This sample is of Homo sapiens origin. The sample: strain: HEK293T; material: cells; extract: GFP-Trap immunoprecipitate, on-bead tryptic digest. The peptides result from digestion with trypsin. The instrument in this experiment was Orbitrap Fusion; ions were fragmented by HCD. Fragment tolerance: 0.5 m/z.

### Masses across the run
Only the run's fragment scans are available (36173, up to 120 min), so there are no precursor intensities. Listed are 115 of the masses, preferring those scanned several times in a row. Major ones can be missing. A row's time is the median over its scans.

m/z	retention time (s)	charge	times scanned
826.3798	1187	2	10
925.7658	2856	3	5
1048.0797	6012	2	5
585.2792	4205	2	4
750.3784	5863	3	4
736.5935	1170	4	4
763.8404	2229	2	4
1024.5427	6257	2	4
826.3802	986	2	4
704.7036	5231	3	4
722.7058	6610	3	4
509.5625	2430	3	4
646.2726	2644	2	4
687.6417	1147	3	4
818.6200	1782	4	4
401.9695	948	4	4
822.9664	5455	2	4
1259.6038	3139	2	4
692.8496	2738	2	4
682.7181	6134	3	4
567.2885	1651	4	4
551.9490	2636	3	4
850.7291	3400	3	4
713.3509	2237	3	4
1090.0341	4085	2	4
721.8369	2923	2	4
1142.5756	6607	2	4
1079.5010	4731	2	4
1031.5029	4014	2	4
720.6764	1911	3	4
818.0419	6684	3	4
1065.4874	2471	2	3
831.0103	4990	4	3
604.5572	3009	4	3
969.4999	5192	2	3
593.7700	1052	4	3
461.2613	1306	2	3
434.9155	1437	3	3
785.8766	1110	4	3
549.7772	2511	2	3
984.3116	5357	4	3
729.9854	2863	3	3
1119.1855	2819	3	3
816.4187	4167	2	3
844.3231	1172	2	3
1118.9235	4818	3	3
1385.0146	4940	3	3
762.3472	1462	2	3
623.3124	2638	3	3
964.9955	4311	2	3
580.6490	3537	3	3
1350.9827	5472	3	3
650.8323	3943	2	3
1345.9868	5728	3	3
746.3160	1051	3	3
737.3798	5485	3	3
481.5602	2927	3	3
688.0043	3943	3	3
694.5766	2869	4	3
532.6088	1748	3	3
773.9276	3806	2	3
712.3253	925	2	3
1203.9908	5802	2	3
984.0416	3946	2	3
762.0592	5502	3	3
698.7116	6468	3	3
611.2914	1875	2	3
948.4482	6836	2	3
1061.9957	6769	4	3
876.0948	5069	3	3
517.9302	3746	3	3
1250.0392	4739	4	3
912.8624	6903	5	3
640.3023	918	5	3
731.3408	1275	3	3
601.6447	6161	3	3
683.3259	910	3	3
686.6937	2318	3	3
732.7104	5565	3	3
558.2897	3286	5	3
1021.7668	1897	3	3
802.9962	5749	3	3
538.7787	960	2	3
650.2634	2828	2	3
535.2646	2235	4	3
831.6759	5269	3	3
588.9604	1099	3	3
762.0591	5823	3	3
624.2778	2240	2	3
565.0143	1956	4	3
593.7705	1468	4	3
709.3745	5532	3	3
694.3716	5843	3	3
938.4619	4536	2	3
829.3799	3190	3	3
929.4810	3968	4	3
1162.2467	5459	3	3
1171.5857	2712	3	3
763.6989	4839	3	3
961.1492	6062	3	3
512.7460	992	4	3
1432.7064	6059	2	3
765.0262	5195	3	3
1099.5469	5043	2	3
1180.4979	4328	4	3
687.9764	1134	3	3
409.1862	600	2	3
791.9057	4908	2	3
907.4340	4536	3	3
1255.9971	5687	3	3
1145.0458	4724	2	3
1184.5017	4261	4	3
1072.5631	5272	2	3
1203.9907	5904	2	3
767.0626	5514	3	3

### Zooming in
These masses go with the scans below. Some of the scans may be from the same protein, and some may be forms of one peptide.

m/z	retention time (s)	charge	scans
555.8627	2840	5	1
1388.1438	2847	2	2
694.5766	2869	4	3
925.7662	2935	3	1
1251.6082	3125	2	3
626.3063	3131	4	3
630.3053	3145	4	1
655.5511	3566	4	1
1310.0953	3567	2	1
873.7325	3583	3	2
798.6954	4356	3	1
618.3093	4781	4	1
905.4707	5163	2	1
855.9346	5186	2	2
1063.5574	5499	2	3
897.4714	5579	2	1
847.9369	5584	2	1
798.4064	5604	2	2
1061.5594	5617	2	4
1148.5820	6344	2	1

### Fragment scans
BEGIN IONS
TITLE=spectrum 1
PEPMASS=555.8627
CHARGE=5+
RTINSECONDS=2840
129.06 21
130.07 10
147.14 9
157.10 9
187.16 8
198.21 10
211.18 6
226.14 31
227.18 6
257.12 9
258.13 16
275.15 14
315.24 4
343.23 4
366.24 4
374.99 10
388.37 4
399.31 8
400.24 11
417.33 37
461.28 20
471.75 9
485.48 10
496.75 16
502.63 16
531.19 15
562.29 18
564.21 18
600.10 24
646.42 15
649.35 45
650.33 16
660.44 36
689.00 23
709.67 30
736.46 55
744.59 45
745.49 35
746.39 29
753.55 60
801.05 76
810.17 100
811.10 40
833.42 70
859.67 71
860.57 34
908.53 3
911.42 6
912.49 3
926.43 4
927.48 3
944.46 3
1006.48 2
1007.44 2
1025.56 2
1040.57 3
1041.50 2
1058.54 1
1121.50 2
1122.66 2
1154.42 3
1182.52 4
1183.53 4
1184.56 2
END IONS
Explained peaks:
  129.06 a1 or y1-H2O
  147.14 y1
  257.12 y2-H2O
  258.13 a2 or y2-NH3
  275.15 y2
  400.24 b3
  417.33 y8^2+
  461.28 y4
  562.29 y5
  649.35 y6
  650.33 y6 13C
  660.44 b8^2+
  709.67 b16^3+ or b9^2+
  736.46 y7
  753.55 b10^2+
  801.05 b11-H2O^2+
  810.17 b11^2+
  833.42 y8
  859.67 b12^2+
  944.46 y9-NH3
  1040.57 y10-H2O
  1058.54 y10
  1154.42 a7
  1182.52 b7
Shortlist:
- RENFC[Glutathione]NIHVSLVPQPSSTGEQK, 50%
Source protein: CTP synthase 1 (CTPS1, P17812), if the peptide is right

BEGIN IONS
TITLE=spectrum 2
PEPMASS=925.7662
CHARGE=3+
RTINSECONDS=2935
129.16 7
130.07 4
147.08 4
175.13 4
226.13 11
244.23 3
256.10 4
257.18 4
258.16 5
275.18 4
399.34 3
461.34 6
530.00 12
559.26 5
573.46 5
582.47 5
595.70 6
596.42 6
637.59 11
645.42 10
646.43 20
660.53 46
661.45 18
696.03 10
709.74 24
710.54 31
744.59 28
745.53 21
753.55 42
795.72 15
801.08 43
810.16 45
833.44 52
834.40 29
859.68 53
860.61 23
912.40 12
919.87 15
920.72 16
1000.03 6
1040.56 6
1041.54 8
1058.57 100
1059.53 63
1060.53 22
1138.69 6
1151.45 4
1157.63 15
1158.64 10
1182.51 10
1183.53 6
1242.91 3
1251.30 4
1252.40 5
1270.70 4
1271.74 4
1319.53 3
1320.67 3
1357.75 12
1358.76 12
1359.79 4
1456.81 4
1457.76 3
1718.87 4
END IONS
Explained peaks:
  147.08 y1
  275.18 y2
  461.34 y4
  530.00 y10^2+
  573.46 b12^3+
  660.53 b8^2+
  709.74 b9^2+ or b16^3+
  744.59 b10-H2O^2+
  753.55 b10^2+
  801.08 b11-H2O^2+
  810.16 b11^2+
  833.44 y8
  834.40 y8 13C
  859.68 b12^2+
  919.87 prec-H2O^3+
  1040.56 y10-H2O
  1058.57 y10
  1059.53 y10 13C
  1157.63 y11
  1158.64 y11 13C
  1182.51 b7
  1183.53 b7 13C
  1251.30 b20^2+
  1270.70 y12
  1319.53 b8
  1320.67 b8 13C
  1357.75 y13
  1358.76 y13 13C
  1456.81 y14
  1457.76 y14 13C
Shortlist:
- RENFC[Glutathione]NIHVSLVPQPSSTGEQK, 35%
Source protein: CTP synthase 1 (CTPS1, P17812), if the peptide is right

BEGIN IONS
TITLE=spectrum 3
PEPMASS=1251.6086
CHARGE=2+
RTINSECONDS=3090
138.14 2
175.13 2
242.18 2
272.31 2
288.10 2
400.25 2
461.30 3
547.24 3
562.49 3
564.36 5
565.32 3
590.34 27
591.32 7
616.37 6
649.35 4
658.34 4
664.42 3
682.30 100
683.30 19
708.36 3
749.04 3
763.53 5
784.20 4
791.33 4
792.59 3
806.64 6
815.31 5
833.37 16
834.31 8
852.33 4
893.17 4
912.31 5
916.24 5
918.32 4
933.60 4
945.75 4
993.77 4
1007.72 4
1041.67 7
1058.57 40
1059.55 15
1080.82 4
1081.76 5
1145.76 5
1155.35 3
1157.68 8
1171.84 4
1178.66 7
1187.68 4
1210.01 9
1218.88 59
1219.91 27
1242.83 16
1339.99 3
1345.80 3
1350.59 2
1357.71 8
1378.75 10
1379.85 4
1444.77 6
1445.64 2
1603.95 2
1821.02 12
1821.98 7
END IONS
Explained peaks:
  400.25 b3
  461.30 y4
  547.24 b4
  562.49 y5
  649.35 y6
  682.30 b5
  683.30 b5 13C
  833.37 y8
  834.31 y8 13C
  1058.57 y10
  1059.55 y10 13C
  1157.68 y11
  1242.83 prec-H2O^2+
  1345.80 b11
  1357.71 y13
  1444.77 b12
  1445.64 b12 13C
  1821.02 y17
  1821.98 y17 13C
Shortlist:
- RENFC[Dioxidation]NIHVSLVPQPSSTGEQK, 90%
Source protein: CTP synthase 1 (CTPS1, P17812)

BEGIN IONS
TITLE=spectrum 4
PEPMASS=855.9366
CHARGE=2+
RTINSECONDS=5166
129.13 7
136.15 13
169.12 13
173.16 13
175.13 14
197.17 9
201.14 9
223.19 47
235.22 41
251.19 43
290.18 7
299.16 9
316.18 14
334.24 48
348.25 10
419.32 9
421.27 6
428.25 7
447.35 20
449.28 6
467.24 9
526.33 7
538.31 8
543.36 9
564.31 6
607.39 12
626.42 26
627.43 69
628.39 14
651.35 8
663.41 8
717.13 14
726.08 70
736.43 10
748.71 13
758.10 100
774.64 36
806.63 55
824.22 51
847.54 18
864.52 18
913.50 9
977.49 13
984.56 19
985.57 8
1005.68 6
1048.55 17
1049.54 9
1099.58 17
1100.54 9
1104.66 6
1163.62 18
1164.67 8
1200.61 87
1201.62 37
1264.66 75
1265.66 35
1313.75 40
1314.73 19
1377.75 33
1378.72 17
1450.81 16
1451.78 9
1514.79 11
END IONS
Explained peaks:
  169.12 a2
  175.13 y1
  197.17 b2
  316.18 b3-H2O
  334.24 b3
  419.32 a4
  421.27 y3
  447.35 b4
  607.39 y4
  663.41 b6
  736.43 y5
  758.10 y12^2+
  806.63 y13^2+
  864.52 y6
  977.49 y7
  1048.55 y8
  1049.54 y8 13C
  1104.66 b10
  1163.62 y9
  1164.67 y9 13C
  1264.66 y10
  1265.66 y10 13C
  1377.75 y11
  1378.72 y11 13C
  1514.79 y12
Shortlist:
- VPHITDAIQEWVM[Oxidation]R, 95%
Source protein: CTP synthase 1 (CTPS1, P17812)

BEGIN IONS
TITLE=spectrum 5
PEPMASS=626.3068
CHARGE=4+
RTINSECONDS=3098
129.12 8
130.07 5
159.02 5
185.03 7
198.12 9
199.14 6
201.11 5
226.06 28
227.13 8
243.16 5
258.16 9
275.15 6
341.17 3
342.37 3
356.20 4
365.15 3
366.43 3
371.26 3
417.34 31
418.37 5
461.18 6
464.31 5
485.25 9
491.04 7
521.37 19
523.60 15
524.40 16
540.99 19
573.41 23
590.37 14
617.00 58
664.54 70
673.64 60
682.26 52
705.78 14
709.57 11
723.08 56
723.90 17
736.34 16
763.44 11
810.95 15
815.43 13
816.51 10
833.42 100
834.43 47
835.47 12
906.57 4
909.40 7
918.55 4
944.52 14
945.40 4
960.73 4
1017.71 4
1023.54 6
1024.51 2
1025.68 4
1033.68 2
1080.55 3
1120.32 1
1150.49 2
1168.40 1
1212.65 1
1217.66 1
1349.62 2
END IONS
Same neutral mass as scan 3, in a different charge state and at about the same time. The peaks in common include scan 3's b5, y4 and y8.
Explained peaks:
  129.12 a1 or y1-H2O
  258.16 a2 or y2-NH3
  275.15 y2
  417.34 y8^2+
  461.18 y4
  523.60 b8^2+
  573.41 b9^2+
  617.00 b10^2+
  664.54 b11-H2O^2+
  673.64 b11^2+
  682.26 b5
  723.08 b12^2+
  736.34 y7
  815.43 y8-H2O
  833.42 y8
  834.43 y8 13C
  909.40 b7
  918.55 b16-H2O^2+
  944.52 y9-NH3
  945.40 y9-NH3 13C
Shortlist:
- RENFC[Dioxidation]NIHVSLVPQPSSTGEQK, 80%
Source protein: CTP synthase 1 (CTPS1, P17812), if the peptide is right

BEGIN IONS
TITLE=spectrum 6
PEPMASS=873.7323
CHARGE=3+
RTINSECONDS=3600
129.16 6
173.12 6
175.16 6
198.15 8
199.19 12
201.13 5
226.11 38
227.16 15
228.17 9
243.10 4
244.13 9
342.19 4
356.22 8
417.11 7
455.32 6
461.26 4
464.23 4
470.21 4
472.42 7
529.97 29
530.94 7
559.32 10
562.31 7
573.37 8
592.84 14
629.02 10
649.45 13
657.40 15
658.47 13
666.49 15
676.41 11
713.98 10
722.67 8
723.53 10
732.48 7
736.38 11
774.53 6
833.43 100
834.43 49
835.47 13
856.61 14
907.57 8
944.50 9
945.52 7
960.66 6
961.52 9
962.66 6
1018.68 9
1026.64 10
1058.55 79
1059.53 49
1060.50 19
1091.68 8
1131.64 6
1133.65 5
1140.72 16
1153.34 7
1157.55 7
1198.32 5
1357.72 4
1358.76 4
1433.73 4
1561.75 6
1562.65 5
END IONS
Against scan 3, the neutral mass is about 116.97 Da heavier. Recurring here: scan 3's y4, y5, y6, y8, y10, y11 and y13. Shifted by that mass: scan 3's b12 to 1561.75 (b11 here).
Explained peaks:
  129.16 y1-H2O
  226.11 b2-H2O
  244.13 b2
  461.26 y4
  529.97 y10^2+
  562.31 y5
  649.45 y6
  666.49 b9-H2O^2+
  736.38 y7
  833.43 y8
  834.43 y8 13C
  944.50 y9-NH3
  961.52 y9
  962.66 y9 13C
  1058.55 y10
  1059.53 y10 13C
  1157.55 y11
  1357.72 y13
  1358.76 y13 13C
  1561.75 b11
  1562.65 b11 13C
Shortlist:
- ENFC[Glutathione]NIHVSLVPQPSSTGEQK, 80%
Source protein: CTP synthase 1 (CTPS1, P17812), if the peptide is right

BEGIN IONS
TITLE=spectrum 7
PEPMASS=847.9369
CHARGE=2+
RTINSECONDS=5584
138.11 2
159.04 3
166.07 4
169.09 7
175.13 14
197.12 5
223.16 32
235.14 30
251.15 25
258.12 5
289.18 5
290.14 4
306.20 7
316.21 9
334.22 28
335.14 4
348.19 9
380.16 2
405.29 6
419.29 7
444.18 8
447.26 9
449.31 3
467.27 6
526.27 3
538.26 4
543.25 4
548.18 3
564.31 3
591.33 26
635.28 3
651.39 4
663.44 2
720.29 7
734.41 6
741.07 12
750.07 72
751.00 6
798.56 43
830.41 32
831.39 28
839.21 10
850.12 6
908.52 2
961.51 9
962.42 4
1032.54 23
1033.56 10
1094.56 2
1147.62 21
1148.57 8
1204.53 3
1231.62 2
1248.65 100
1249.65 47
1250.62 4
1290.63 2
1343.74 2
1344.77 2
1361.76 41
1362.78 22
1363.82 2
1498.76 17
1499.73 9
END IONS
Compared with scan 4, this peptide measures about 16.00 Da lighter. Recurring here: that scan's b2, b3, b4, b6 and y1. Moved by the same mass: scan 4's y3 to 405.29, y4 to 591.33, y5 to 720.29, y7 to 961.51, y8 to 1032.54.
Explained peaks:
  159.04 Imm-W
  169.09 a2
  175.13 y1
  197.12 b2
  289.18 y2-NH3
  316.21 b3-H2O
  334.22 b3
  405.29 y3
  419.29 a4
  447.26 b4
  591.33 y4
  635.28 a6
  663.44 b6
  720.29 y5
  734.41 b7
  741.07 y12-H2O^2+
  750.07 y12^2+
  798.56 y13^2+
  830.41 y6-H2O
  839.21 prec-H2O^2+
  961.51 y7
  962.42 y7 13C
  1032.54 y8
  1033.56 y8 13C
  1147.62 y9
  1148.57 y9 13C
  1231.62 y10-NH3
  1248.65 y10
  1249.65 y10 13C
  1290.63 b11
  1343.74 y11-H2O
  1344.77 y11-NH3
  1361.76 y11
  1362.78 y11 13C
  1498.76 y12
  1499.73 y12 13C
Shortlist:
- VPHITDAIQEWVMR, 99%
Source protein: CTP synthase 1 (CTPS1, P17812)

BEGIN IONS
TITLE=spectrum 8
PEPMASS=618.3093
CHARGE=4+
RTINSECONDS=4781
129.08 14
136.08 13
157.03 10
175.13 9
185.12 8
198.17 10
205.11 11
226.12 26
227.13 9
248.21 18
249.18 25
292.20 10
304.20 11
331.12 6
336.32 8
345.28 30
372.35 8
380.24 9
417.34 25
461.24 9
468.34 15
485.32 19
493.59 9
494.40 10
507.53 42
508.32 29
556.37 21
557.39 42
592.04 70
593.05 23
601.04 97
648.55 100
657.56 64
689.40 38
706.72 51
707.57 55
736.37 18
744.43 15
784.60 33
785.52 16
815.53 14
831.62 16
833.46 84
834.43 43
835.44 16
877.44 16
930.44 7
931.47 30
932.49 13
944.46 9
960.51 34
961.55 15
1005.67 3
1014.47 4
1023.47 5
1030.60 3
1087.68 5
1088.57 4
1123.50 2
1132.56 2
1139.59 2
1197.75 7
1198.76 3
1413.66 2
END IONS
Explained peaks:
  129.08 a1 or y1-H2O
  372.35 a3
  417.34 y8^2+
  461.24 y4
  557.39 b9^2+
  601.04 b10^2+
  648.55 b11-H2O^2+
  657.56 b11^2+
  706.72 b12^2+
  736.37 y7
  815.53 y8-H2O
  833.46 y8
  834.43 y8 13C
  877.44 b7
  944.46 y9-NH3
  1005.67 b18^2+
  1014.47 b8
  1139.59 y11-H2O
Shortlist:
- RENFCNIHVSLVPQPSSTGEQK, 99%
Source protein: CTP synthase 1 (CTPS1, P17812)

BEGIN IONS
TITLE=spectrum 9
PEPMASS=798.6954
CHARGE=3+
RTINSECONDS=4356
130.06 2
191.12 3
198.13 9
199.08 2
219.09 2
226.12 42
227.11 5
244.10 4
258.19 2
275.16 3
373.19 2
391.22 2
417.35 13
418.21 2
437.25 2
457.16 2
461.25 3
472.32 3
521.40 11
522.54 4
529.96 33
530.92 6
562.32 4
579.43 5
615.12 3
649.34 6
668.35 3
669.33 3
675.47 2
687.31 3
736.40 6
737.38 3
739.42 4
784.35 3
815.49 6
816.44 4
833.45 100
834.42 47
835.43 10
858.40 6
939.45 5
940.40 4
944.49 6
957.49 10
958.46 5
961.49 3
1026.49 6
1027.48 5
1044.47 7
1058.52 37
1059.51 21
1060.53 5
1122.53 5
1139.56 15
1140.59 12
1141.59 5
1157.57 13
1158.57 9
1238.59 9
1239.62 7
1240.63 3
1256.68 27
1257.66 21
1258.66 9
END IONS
Explained peaks: -
Shortlist: not identified

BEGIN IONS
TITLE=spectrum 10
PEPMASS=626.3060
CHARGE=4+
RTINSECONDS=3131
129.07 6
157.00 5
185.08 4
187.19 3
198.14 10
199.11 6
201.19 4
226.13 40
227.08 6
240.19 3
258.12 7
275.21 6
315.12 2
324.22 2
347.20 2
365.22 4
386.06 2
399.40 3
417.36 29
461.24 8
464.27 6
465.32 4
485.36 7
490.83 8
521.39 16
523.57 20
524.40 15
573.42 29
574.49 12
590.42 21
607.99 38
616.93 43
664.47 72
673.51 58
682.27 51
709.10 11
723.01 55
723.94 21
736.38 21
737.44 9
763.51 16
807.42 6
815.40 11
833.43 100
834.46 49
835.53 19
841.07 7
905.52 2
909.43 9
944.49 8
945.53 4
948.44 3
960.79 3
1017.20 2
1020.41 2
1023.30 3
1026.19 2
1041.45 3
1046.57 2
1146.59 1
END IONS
Same neutral mass as scan 3, at another charge. Shared peaks include that scan's b5, y4 and y8.
Explained peaks:
  275.21 y2
  417.36 y8^2+
  461.24 y4
  523.57 b8^2+
  573.42 b9^2+
  607.99 y17^3+
  616.93 b10^2+
  664.47 b11-H2O^2+ or b5-H2O
  673.51 b11^2+
  682.27 b5
  723.01 b12^2+
  736.38 y7
  737.44 y7 13C
  815.40 y8-H2O
  833.43 y8
  834.46 y8 13C
  909.43 b7
  944.49 y9-NH3
  945.53 y9-NH3 13C
  1046.57 b8
Shortlist:
- RENFC[Dioxidation]NIHVSLVPQPSSTGEQK, 80%
Source protein: CTP synthase 1 (CTPS1, P17812), if the peptide is right

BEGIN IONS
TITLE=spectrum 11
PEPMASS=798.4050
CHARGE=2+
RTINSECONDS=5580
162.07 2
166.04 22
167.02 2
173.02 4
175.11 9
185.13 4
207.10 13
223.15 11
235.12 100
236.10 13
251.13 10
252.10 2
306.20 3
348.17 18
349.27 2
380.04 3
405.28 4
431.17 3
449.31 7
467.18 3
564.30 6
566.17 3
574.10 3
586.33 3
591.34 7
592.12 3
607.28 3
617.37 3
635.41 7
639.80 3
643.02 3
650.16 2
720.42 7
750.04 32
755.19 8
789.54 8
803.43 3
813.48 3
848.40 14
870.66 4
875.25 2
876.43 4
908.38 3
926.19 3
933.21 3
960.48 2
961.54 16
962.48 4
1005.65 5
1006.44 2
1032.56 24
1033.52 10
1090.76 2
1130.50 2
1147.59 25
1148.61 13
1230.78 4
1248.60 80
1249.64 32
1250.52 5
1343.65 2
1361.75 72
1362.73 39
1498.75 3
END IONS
Relative to scan 7, the neutral mass is about 99.06 Da lighter. The peaks in common include that scan's y5, y7, y8, y9, y10, y11, y12 and y12^2+. Moved by the same mass: that scan's b3 to 235.12 (b2 here), b4 to 348.17 (b3 here), b6 to 564.30 (b5 here), b7 to 635.41 (b6 here).
Explained peaks:
  175.11 y1
  207.10 a2
  235.12 b2
  306.20 y2
  348.17 b3
  405.28 y3
  431.17 b4-H2O
  449.31 b4
  564.30 b5
  591.34 y4
  607.28 a6
  617.37 b6-H2O
  635.41 b6
  720.42 y5
  750.04 y12^2+
  789.54 prec-H2O^2+
  848.40 y6
  876.43 b8
  961.54 y7
  962.48 y7 13C
  1005.65 b9
  1032.56 y8
  1033.52 y8 13C
  1130.50 y9-NH3
  1147.59 y9
  1148.61 y9 13C
  1248.60 y10
  1249.64 y10 13C
  1343.65 y11-H2O
  1361.75 y11
  1362.73 y11 13C
  1498.75 y12
Shortlist:
- PHITDAIQEWVMR, 99%
Source protein: CTP synthase 1 (CTPS1, P17812)

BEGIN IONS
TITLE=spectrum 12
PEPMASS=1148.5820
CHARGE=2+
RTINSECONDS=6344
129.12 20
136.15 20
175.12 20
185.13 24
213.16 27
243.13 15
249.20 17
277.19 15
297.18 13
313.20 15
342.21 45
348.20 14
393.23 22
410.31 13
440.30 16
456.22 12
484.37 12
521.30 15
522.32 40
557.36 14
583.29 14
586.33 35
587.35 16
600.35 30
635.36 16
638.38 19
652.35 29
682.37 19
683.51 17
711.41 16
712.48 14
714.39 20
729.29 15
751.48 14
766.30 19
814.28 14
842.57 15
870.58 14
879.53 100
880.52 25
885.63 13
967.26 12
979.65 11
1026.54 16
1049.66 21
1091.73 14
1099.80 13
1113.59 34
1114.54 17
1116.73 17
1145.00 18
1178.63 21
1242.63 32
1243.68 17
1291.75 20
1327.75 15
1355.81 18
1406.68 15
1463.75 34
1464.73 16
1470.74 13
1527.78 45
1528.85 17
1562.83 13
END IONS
Explained peaks:
  175.12 y1
  185.13 a2
  213.16 b2
  342.21 b3
  393.23 y3
  484.37 a5
  522.32 y4
  635.36 y5
  652.35 b7-H2O
  751.48 b8-H2O
  879.53 y7
  880.52 y7 13C
  1026.54 y8
  1113.59 y9
  1114.54 y9 13C
  1242.63 y10
  1243.68 y10 13C
  1355.81 y11
  1470.74 y12
  1527.78 y13
  1528.85 y13 13C
Shortlist:
- VIELGGTVGDIESM[Oxidation]PFIEAFR, 99%
Source protein: CTP synthase 1 (CTPS1, P17812)

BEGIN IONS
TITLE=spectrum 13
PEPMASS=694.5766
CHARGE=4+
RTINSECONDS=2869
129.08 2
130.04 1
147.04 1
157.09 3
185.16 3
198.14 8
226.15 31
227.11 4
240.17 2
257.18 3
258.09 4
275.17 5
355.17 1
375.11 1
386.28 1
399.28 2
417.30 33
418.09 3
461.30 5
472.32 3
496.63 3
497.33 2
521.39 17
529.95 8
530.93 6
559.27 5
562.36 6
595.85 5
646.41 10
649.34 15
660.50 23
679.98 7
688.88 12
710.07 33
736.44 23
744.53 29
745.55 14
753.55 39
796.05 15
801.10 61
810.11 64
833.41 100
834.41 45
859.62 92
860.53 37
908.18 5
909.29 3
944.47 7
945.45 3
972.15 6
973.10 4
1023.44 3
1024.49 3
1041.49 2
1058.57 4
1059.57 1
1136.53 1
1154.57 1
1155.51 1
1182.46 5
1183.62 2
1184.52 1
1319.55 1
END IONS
Compared with scan 8, this peptide measures about 305.07 Da heavier. Recurring here: scan 8's y4, y7, y8 and y8^2+. Moved by the same mass, divided by the ion's charge: scan 8's b7 to 1182.46, b8 to 1319.55, b10^2+ to 753.55, b11^2+ to 810.11, b12^2+ to 859.62.
Explained peaks:
  257.18 y2-H2O
  275.17 y2
  417.30 y8^2+
  461.30 y4
  529.95 y10^2+
  562.36 y5
  649.34 y6
  660.50 b8^2+
  710.07 b9^2+ or b16^3+
  736.44 y7
  744.53 b10-H2O^2+
  753.55 b10^2+
  801.10 b11-H2O^2+
  810.11 b11^2+
  833.41 y8
  834.41 y8 13C
  859.62 b12^2+
  908.18 b13^2+
  944.47 y9-NH3
  945.45 y9-NH3 13C
  972.15 b14^2+
  1058.57 y10
  1059.57 y10 13C
  1182.46 b7
  1183.62 b7 13C
  1319.55 b8
Shortlist:
- RENFC[Glutathione]NIHVSLVPQPSSTGEQK, 80%
Source protein: CTP synthase 1 (CTPS1, P17812), if the peptide is right

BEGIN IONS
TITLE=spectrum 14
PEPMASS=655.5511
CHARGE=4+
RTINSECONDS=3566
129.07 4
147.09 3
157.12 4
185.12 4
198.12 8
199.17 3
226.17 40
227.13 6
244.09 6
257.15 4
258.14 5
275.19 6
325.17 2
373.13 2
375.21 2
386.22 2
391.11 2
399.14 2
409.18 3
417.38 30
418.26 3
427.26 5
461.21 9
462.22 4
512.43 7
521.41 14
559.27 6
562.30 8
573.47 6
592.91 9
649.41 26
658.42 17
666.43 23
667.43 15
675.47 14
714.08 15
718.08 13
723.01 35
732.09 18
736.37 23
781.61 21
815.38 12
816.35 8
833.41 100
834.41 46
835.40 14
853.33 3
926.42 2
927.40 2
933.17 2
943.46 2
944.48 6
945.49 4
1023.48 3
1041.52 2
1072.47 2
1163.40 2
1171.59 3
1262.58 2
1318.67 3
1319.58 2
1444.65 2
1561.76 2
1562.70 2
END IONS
Compared with scan 8, this peptide measures about 148.97 Da heavier. Shared peaks include scan 8's y4, y7, y8 and y8^2+. Moved by the same mass, divided by the ion's charge: scan 8's b8 to 1163.40 (b7 here), b10^2+ to 675.47 (b9^2+ here), b11^2+ to 732.09 (b10^2+ here), b12^2+ to 781.61 (b11^2+ here).
Explained peaks:
  129.07 y1-H2O
  147.09 y1
  226.17 b2-H2O
  244.09 b2
  257.15 y2-H2O
  258.14 y2-NH3
  275.19 y2
  325.17 y6^2+
  373.13 b3-H2O
  391.11 b3
  417.38 y8^2+
  461.21 y4
  562.30 y5
  649.41 y6
  666.43 b9-H2O^2+
  675.47 b9^2+
  723.01 b10-H2O^2+
  732.09 b10^2+
  736.37 y7
  781.61 b11^2+
  815.38 y8-H2O
  833.41 y8
  834.41 y8 13C
  944.48 y9-NH3
  945.49 y9-NH3 13C
  1163.40 b7
  1262.58 b8
  1561.76 b11
  1562.70 b11 13C
Shortlist:
- ENFC[Glutathione]NIHVSLVPQPSSTGEQK, 85%
Source protein: CTP synthase 1 (CTPS1, P17812)

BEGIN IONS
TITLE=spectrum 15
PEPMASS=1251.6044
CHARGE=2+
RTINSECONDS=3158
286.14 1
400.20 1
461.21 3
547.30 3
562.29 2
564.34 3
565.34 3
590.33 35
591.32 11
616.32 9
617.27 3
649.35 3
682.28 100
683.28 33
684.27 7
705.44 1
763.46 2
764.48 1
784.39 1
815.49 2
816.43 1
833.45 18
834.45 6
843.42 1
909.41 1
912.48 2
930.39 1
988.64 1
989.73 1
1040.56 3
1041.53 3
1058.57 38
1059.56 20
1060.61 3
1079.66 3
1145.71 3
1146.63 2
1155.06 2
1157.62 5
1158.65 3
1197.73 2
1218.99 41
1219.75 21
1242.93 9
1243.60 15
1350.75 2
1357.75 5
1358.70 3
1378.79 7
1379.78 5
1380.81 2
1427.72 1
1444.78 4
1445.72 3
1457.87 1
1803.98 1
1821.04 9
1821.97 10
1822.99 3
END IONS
Same precursor as scan 3. Shared peaks include that scan's y4, y5, y6, y8, y10, y11, y13 and y17.
Explained peaks:
  400.20 b3
  461.21 y4
  547.30 b4
  562.29 y5
  649.35 y6
  682.28 b5
  683.28 b5 13C
  815.49 y8-H2O
  833.45 y8
  834.45 y8 13C
  909.41 b7
  1040.56 y10-H2O
  1058.57 y10
  1059.56 y10 13C
  1145.71 b9
  1146.63 b9 13C
  1157.62 y11
  1158.65 y11 13C
  1242.93 prec-H2O^2+
  1357.75 y13
  1358.70 y13 13C
  1427.72 b12-NH3
  1444.78 b12
  1445.72 b12 13C
  1803.98 y17-NH3
  1821.04 y17
  1821.97 y17 13C
Shortlist:
- RENFC[Dioxidation]NIHVSLVPQPSSTGEQK, 90%
Source protein: CTP synthase 1 (CTPS1, P17812)

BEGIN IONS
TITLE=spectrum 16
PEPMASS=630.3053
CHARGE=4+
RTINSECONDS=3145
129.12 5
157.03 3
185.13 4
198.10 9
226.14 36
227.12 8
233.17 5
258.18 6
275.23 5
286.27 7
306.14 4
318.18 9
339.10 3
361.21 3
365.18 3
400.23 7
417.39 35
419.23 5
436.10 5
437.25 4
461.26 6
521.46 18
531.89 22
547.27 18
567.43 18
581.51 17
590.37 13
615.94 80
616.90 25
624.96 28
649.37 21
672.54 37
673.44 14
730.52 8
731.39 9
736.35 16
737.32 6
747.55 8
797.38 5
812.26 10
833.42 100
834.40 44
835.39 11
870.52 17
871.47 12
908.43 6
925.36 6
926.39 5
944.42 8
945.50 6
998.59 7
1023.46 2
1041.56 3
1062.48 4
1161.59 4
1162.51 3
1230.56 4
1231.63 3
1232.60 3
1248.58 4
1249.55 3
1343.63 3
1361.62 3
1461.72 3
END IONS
Against scan 8, the neutral mass is about 47.98 Da heavier. The peaks in common include that scan's y4, y7, y8 and y8^2+. Moved by the same mass, divided by the ion's charge: scan 8's b7 to 925.36, b8 to 1062.48, b9^2+ to 581.51, b10^2+ to 624.96.
Explained peaks:
  275.23 y2
  286.27 b2
  400.23 b3
  417.39 y8^2+
  461.26 y4
  531.89 b8^2+
  547.27 b4
  581.51 b9^2+
  615.94 b10-H2O^2+
  624.96 b10^2+
  649.37 y6
  672.54 b11-H2O^2+
  736.35 y7
  737.32 y7 13C
  797.38 y15^2+
  812.26 b6
  833.42 y8
  834.40 y8 13C
  908.43 b7-NH3
  925.36 b7
  944.42 y9-NH3
  1041.56 y10-NH3
  1062.48 b8
  1161.59 b9
  1162.51 b9 13C
  1230.56 b10-H2O
  1231.63 b10-H2O 13C
  1248.58 b10
  1249.55 b10 13C
  1343.63 b11-H2O
  1361.62 b11
Shortlist:
- RENFC[Trioxidation]NIHVSLVPQPSSTGEQK, 85%
Source protein: CTP synthase 1 (CTPS1, P17812)

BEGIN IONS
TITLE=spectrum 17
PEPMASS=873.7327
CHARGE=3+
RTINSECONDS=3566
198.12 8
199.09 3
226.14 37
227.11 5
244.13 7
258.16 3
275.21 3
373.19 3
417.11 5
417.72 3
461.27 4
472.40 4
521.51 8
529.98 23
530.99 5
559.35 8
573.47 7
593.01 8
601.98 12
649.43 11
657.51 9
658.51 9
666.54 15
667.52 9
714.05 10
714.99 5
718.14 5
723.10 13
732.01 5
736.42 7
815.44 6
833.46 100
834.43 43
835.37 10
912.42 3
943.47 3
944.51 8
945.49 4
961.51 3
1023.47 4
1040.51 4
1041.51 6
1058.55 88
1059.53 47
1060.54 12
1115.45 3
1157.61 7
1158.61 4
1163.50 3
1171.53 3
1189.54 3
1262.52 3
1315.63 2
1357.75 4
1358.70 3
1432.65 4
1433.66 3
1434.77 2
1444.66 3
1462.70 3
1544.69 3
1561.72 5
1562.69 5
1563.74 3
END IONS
Same neutral mass as scan 14, in a different charge state and at about the same time. The peaks in common include scan 14's b8, b10^2+, b11, y2, y4, y6, y7 and y8.
Explained peaks:
  226.14 b2-H2O
  244.13 b2
  258.16 y2-NH3
  275.21 y2
  373.19 b3-H2O
  461.27 y4
  529.98 y10^2+
  601.98 y17-H2O^3+ or y17-NH3^3+
  649.43 y6
  666.54 b9-H2O^2+
  723.10 b10-H2O^2+
  732.01 b10^2+
  736.42 y7
  815.44 y8-H2O
  833.46 y8
  834.43 y8 13C
  943.47 y9-H2O
  944.51 y9-NH3
  945.49 y9-NH3 13C
  961.51 y9
  1040.51 y10-H2O
  1041.51 y10-NH3
  1058.55 y10
  1059.53 y10 13C
  1157.61 y11
  1158.61 y11 13C
  1163.50 b7
  1262.52 b8
  1357.75 y13
  1358.70 y13 13C
  1444.66 b10-H2O
  1462.70 b10
  1544.69 b11-NH3
  1561.72 b11
  1562.69 b11 13C
Shortlist:
- ENFC[Glutathione]NIHVSLVPQPSSTGEQK, 85%
Source protein: CTP synthase 1 (CTPS1, P17812)

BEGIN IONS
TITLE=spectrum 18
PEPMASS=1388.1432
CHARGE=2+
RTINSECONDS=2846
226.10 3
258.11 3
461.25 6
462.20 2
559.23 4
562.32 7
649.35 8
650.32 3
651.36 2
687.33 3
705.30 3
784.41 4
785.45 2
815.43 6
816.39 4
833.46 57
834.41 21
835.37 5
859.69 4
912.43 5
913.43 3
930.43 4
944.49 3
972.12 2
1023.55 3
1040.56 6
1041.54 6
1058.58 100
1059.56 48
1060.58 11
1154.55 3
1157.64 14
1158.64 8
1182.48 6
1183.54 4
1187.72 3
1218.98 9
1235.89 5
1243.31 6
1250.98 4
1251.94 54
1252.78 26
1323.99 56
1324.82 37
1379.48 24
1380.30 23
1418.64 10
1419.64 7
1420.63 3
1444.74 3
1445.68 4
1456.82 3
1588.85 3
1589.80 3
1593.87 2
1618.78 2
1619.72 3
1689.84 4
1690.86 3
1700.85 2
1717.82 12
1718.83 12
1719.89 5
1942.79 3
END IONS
Explained peaks: -
Shortlist: unassigned

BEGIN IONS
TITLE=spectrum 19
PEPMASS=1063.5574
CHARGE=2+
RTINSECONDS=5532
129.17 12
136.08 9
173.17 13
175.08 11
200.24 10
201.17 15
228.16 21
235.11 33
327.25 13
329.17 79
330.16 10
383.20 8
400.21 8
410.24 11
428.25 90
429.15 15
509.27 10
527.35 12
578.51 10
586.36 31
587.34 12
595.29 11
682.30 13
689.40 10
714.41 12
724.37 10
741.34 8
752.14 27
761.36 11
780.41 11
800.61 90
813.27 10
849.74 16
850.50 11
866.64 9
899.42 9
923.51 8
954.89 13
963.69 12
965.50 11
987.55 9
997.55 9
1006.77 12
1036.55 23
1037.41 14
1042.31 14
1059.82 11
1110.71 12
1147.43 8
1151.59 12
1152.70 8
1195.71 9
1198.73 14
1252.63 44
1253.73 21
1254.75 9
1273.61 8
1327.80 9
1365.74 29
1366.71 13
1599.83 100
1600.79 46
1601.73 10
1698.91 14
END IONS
Explained peaks:
  173.17 a2
  175.08 y1
  201.17 b2
  329.17 b3
  400.21 a4
  410.24 b4-H2O
  428.25 b4
  429.15 b4 13C
  509.27 b5-H2O
  527.35 b5
  595.29 y4
  724.37 y5
  752.14 y12^2+
  761.36 b7
  800.61 y13^2+
  899.42 y15^2+
  963.69 y16^2+
  965.50 y7
  1036.55 y8
  1037.41 y8 13C
  1151.59 y9
  1152.70 y9 13C
  1252.63 y10
  1253.73 y10 13C
  1365.74 y11
  1366.71 y11 13C
  1599.83 y13
  1600.79 y13 13C
  1698.91 y14
Shortlist:
- TVQVVPHITDAIQEW[Trp->Kynurenin]VMR, 85%
Source protein: CTP synthase 1 (CTPS1, P17812)

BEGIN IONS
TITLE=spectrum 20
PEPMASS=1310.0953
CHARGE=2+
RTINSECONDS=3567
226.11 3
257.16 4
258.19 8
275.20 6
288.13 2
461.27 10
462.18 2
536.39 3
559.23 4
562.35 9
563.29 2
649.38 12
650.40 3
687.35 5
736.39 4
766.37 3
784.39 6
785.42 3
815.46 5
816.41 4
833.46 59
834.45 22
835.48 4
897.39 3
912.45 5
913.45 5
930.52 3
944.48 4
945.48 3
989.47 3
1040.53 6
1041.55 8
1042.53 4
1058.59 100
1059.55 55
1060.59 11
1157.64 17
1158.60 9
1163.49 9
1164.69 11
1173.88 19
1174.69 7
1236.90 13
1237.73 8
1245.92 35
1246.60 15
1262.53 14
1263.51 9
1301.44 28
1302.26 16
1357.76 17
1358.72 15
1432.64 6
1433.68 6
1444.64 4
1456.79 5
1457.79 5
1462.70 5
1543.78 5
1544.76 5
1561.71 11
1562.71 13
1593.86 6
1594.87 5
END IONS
Same neutral mass as scan 17, at another charge and at about the same time. Shared peaks include that scan's y2, y4, y6, y7, y8, y10, y11 and y13.
Explained peaks:
  226.11 b2-H2O
  257.16 y2-H2O
  258.19 y2-NH3
  275.20 y2
  461.27 y4
  462.18 y4 13C
  562.35 y5
  563.29 y5 13C
  649.38 y6
  650.40 y6 13C
  736.39 y7
  815.46 y8-H2O
  833.46 y8
  834.45 y8 13C
  913.45 b5
  944.48 y9-NH3
  1040.53 y10-H2O
  1041.55 y10-NH3
  1042.53 y10-NH3 13C
  1058.59 y10
  1059.55 y10 13C
  1157.64 y11
  1158.60 y11 13C
  1163.49 b7
  1236.90 y20-H2O^2+ or b20^2+
  1245.92 y20^2+
  1262.53 b8
  1263.51 b8 13C
  1301.44 prec-H2O^2+
  1357.76 y13
  1358.72 y13 13C
  1444.64 b10-H2O
  1456.79 y14
  1457.79 y14 13C
  1462.70 b10
  1543.78 b11-H2O
  1544.76 b11-NH3
  1561.71 b11
  1562.71 b11 13C
  1593.86 y15
  1594.87 y15 13C
Shortlist:
- ENFC[Glutathione]NIHVSLVPQPSSTGEQK, 85%
Source protein: CTP synthase 1 (CTPS1, P17812)

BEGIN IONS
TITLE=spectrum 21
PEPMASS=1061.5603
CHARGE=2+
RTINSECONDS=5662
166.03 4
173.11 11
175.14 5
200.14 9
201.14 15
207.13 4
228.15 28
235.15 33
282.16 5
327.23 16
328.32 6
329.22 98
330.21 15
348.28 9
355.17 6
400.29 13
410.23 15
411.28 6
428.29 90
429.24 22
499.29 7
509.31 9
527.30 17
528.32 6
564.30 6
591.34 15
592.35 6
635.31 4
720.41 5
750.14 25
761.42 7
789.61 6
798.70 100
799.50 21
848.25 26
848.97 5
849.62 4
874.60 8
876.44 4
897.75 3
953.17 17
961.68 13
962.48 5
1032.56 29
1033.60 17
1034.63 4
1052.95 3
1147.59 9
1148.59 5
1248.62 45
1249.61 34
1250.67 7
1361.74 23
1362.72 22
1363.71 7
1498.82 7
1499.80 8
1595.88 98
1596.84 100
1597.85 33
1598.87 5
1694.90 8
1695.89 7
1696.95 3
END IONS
Relative to scan 19, this peptide measures about 3.99 Da lighter. Recurring here: that scan's b2, b3, b4, b5, b7 and y1. Moved by the same mass: scan 19's y4 to 591.34, y5 to 720.41, y8 to 1032.56, y9 to 1147.59, y10 to 1248.62.
Explained peaks:
  173.11 a2
  175.14 y1
  201.14 b2
  329.22 b3
  400.29 a4
  410.23 b4-H2O
  428.29 b4
  429.24 b4 13C
  499.29 a5
  509.31 b5-H2O
  527.30 b5
  528.32 b5 13C
  591.34 y4
  592.35 y4 13C
  720.41 y5
  750.14 y12^2+
  761.42 b7
  789.61 y13-H2O^2+
  798.70 y13^2+
  848.25 y14^2+ or y6
  874.60 b8
  897.75 y15^2+
  961.68 y16^2+ or y7
  1032.56 y8
  1033.60 y8 13C
  1147.59 y9
  1148.59 y9 13C
  1248.62 y10
  1249.61 y10 13C
  1361.74 y11
  1362.72 y11 13C
  1498.82 y12
  1499.80 y12 13C
  1595.88 y13
  1596.84 y13 13C
  1694.90 y14
  1695.89 y14 13C
Shortlist:
- TVQVVPHITDAIQEWVMR, 99%
Source protein: CTP synthase 1 (CTPS1, P17812)

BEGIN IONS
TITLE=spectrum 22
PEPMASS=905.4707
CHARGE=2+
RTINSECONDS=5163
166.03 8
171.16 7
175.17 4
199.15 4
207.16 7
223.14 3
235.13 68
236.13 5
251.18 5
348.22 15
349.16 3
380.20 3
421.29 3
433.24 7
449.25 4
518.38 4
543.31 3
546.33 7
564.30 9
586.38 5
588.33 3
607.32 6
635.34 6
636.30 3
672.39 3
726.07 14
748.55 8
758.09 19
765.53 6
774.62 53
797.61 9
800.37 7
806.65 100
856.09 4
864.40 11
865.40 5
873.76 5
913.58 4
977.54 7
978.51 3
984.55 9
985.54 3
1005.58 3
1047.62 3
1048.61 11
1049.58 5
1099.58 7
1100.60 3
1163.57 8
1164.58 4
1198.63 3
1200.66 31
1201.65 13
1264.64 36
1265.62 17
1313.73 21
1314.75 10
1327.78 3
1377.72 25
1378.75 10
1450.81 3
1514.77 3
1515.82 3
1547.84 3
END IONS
Against scan 4, this peptide measures about 99.07 Da heavier. Shared peaks include that scan's y7, y8, y9, y10, y11, y12, y12^2+ and y13^2+. Shifted by that mass: that scan's b3 to 433.24 (b4 here), b4 to 546.33 (b5 here).
Explained peaks:
  171.16 a2
  175.17 y1
  199.15 b2
  421.29 y3
  433.24 b4
  518.38 a5
  546.33 b5
  607.32 y4
  758.09 y12^2+
  797.61 y13-H2O^2+
  806.65 y13^2+
  856.09 y14^2+
  864.40 y6
  865.40 y6 13C
  977.54 y7
  978.51 y7 13C
  1048.61 y8
  1049.58 y8 13C
  1163.57 y9
  1164.58 y9 13C
  1264.64 y10
  1265.62 y10 13C
  1377.72 y11
  1378.75 y11 13C
  1514.77 y12
  1515.82 y12 13C
Shortlist:
- VVPHITDAIQEWVM[Oxidation]R, 95%
Source protein: CTP synthase 1 (CTPS1, P17812)

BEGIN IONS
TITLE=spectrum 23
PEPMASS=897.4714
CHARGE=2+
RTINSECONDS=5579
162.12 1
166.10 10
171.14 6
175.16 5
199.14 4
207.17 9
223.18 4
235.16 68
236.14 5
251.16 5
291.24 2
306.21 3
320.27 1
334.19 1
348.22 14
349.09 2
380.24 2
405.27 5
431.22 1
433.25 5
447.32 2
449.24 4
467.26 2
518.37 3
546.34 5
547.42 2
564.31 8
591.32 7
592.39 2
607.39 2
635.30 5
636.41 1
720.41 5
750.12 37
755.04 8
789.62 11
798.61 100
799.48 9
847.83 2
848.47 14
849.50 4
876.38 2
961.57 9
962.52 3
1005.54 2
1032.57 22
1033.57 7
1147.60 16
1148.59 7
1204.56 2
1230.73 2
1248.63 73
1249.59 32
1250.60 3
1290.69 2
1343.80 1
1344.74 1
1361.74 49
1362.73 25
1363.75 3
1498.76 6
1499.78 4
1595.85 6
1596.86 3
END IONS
Compared with scan 22, this peptide measures about 16.00 Da lighter. Recurring here: that scan's b2, b4, b5 and y1. Moved by the same mass: scan 22's y4 to 591.32, y6 to 848.47, y7 to 961.57, y8 to 1032.57, y9 to 1147.60.
Explained peaks:
  171.14 a2
  175.16 y1
  199.14 b2
  306.21 y2
  433.25 b4
  518.37 a5
  546.34 b5
  547.42 b5 13C
  591.32 y4
  592.39 y4 13C
  720.41 y5
  750.12 y12^2+
  789.62 y13-H2O^2+
  798.61 y13^2+
  848.47 y6
  849.50 y6 13C
  961.57 y7
  962.52 y7 13C
  1032.57 y8
  1033.57 y8 13C
  1147.60 y9
  1148.59 y9 13C
  1248.63 y10
  1249.59 y10 13C
  1344.74 y11-NH3
  1361.74 y11
  1362.73 y11 13C
  1498.76 y12
  1499.78 y12 13C
  1595.85 y13
  1596.86 y13 13C
Shortlist:
- VVPHITDAIQEWVMR, 99%
Source protein: CTP synthase 1 (CTPS1, P17812)

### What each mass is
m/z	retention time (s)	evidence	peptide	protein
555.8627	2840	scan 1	RENFC[Glutathione]NIHVSLVPQPSSTGEQK (uncertain)	CTPS1, if the peptide is right
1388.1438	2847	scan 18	unassigned	-
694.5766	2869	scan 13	RENFC[Glutathione]NIHVSLVPQPSSTGEQK (uncertain)	CTPS1, if the peptide is right
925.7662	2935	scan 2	RENFC[Glutathione]NIHVSLVPQPSSTGEQK (only a guess)	CTPS1, if the peptide is right
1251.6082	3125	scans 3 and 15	RENFC[Dioxidation]NIHVSLVPQPSSTGEQK	CTPS1
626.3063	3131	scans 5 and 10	RENFC[Dioxidation]NIHVSLVPQPSSTGEQK (uncertain)	CTPS1, if the peptide is right
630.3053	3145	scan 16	RENFC[Trioxidation]NIHVSLVPQPSSTGEQK	CTPS1
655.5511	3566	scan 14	ENFC[Glutathione]NIHVSLVPQPSSTGEQK	CTPS1
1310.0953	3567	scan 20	ENFC[Glutathione]NIHVSLVPQPSSTGEQK	CTPS1
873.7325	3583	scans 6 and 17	ENFC[Glutathione]NIHVSLVPQPSSTGEQK	CTPS1
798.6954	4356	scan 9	unassigned	-
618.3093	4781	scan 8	RENFCNIHVSLVPQPSSTGEQK	CTPS1
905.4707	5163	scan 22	VVPHITDAIQEWVM[Oxidation]R	CTPS1
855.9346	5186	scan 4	VPHITDAIQEWVM[Oxidation]R	CTPS1
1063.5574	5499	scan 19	TVQVVPHITDAIQEW[Trp->Kynurenin]VMR	CTPS1
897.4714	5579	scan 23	VVPHITDAIQEWVMR	CTPS1
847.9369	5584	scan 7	VPHITDAIQEWVMR	CTPS1
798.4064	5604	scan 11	PHITDAIQEWVMR	CTPS1
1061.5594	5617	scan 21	TVQVVPHITDAIQEWVMR	CTPS1
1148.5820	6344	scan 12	VIELGGTVGDIESM[Oxidation]PFIEAFR	CTPS1

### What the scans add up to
- Scans 3, 4, 7, 8, 11, 12, 14, 15, 16, 17, 19, 20, 21, 22 and 23: 7 peptides of CTP synthase 1 (CTPS1, P17812). These scans cover residues 110-127, 144-164 and 172-193 of its 591 residues. Scans 1, 2, 5, 6, 10 and 13 may belong here too.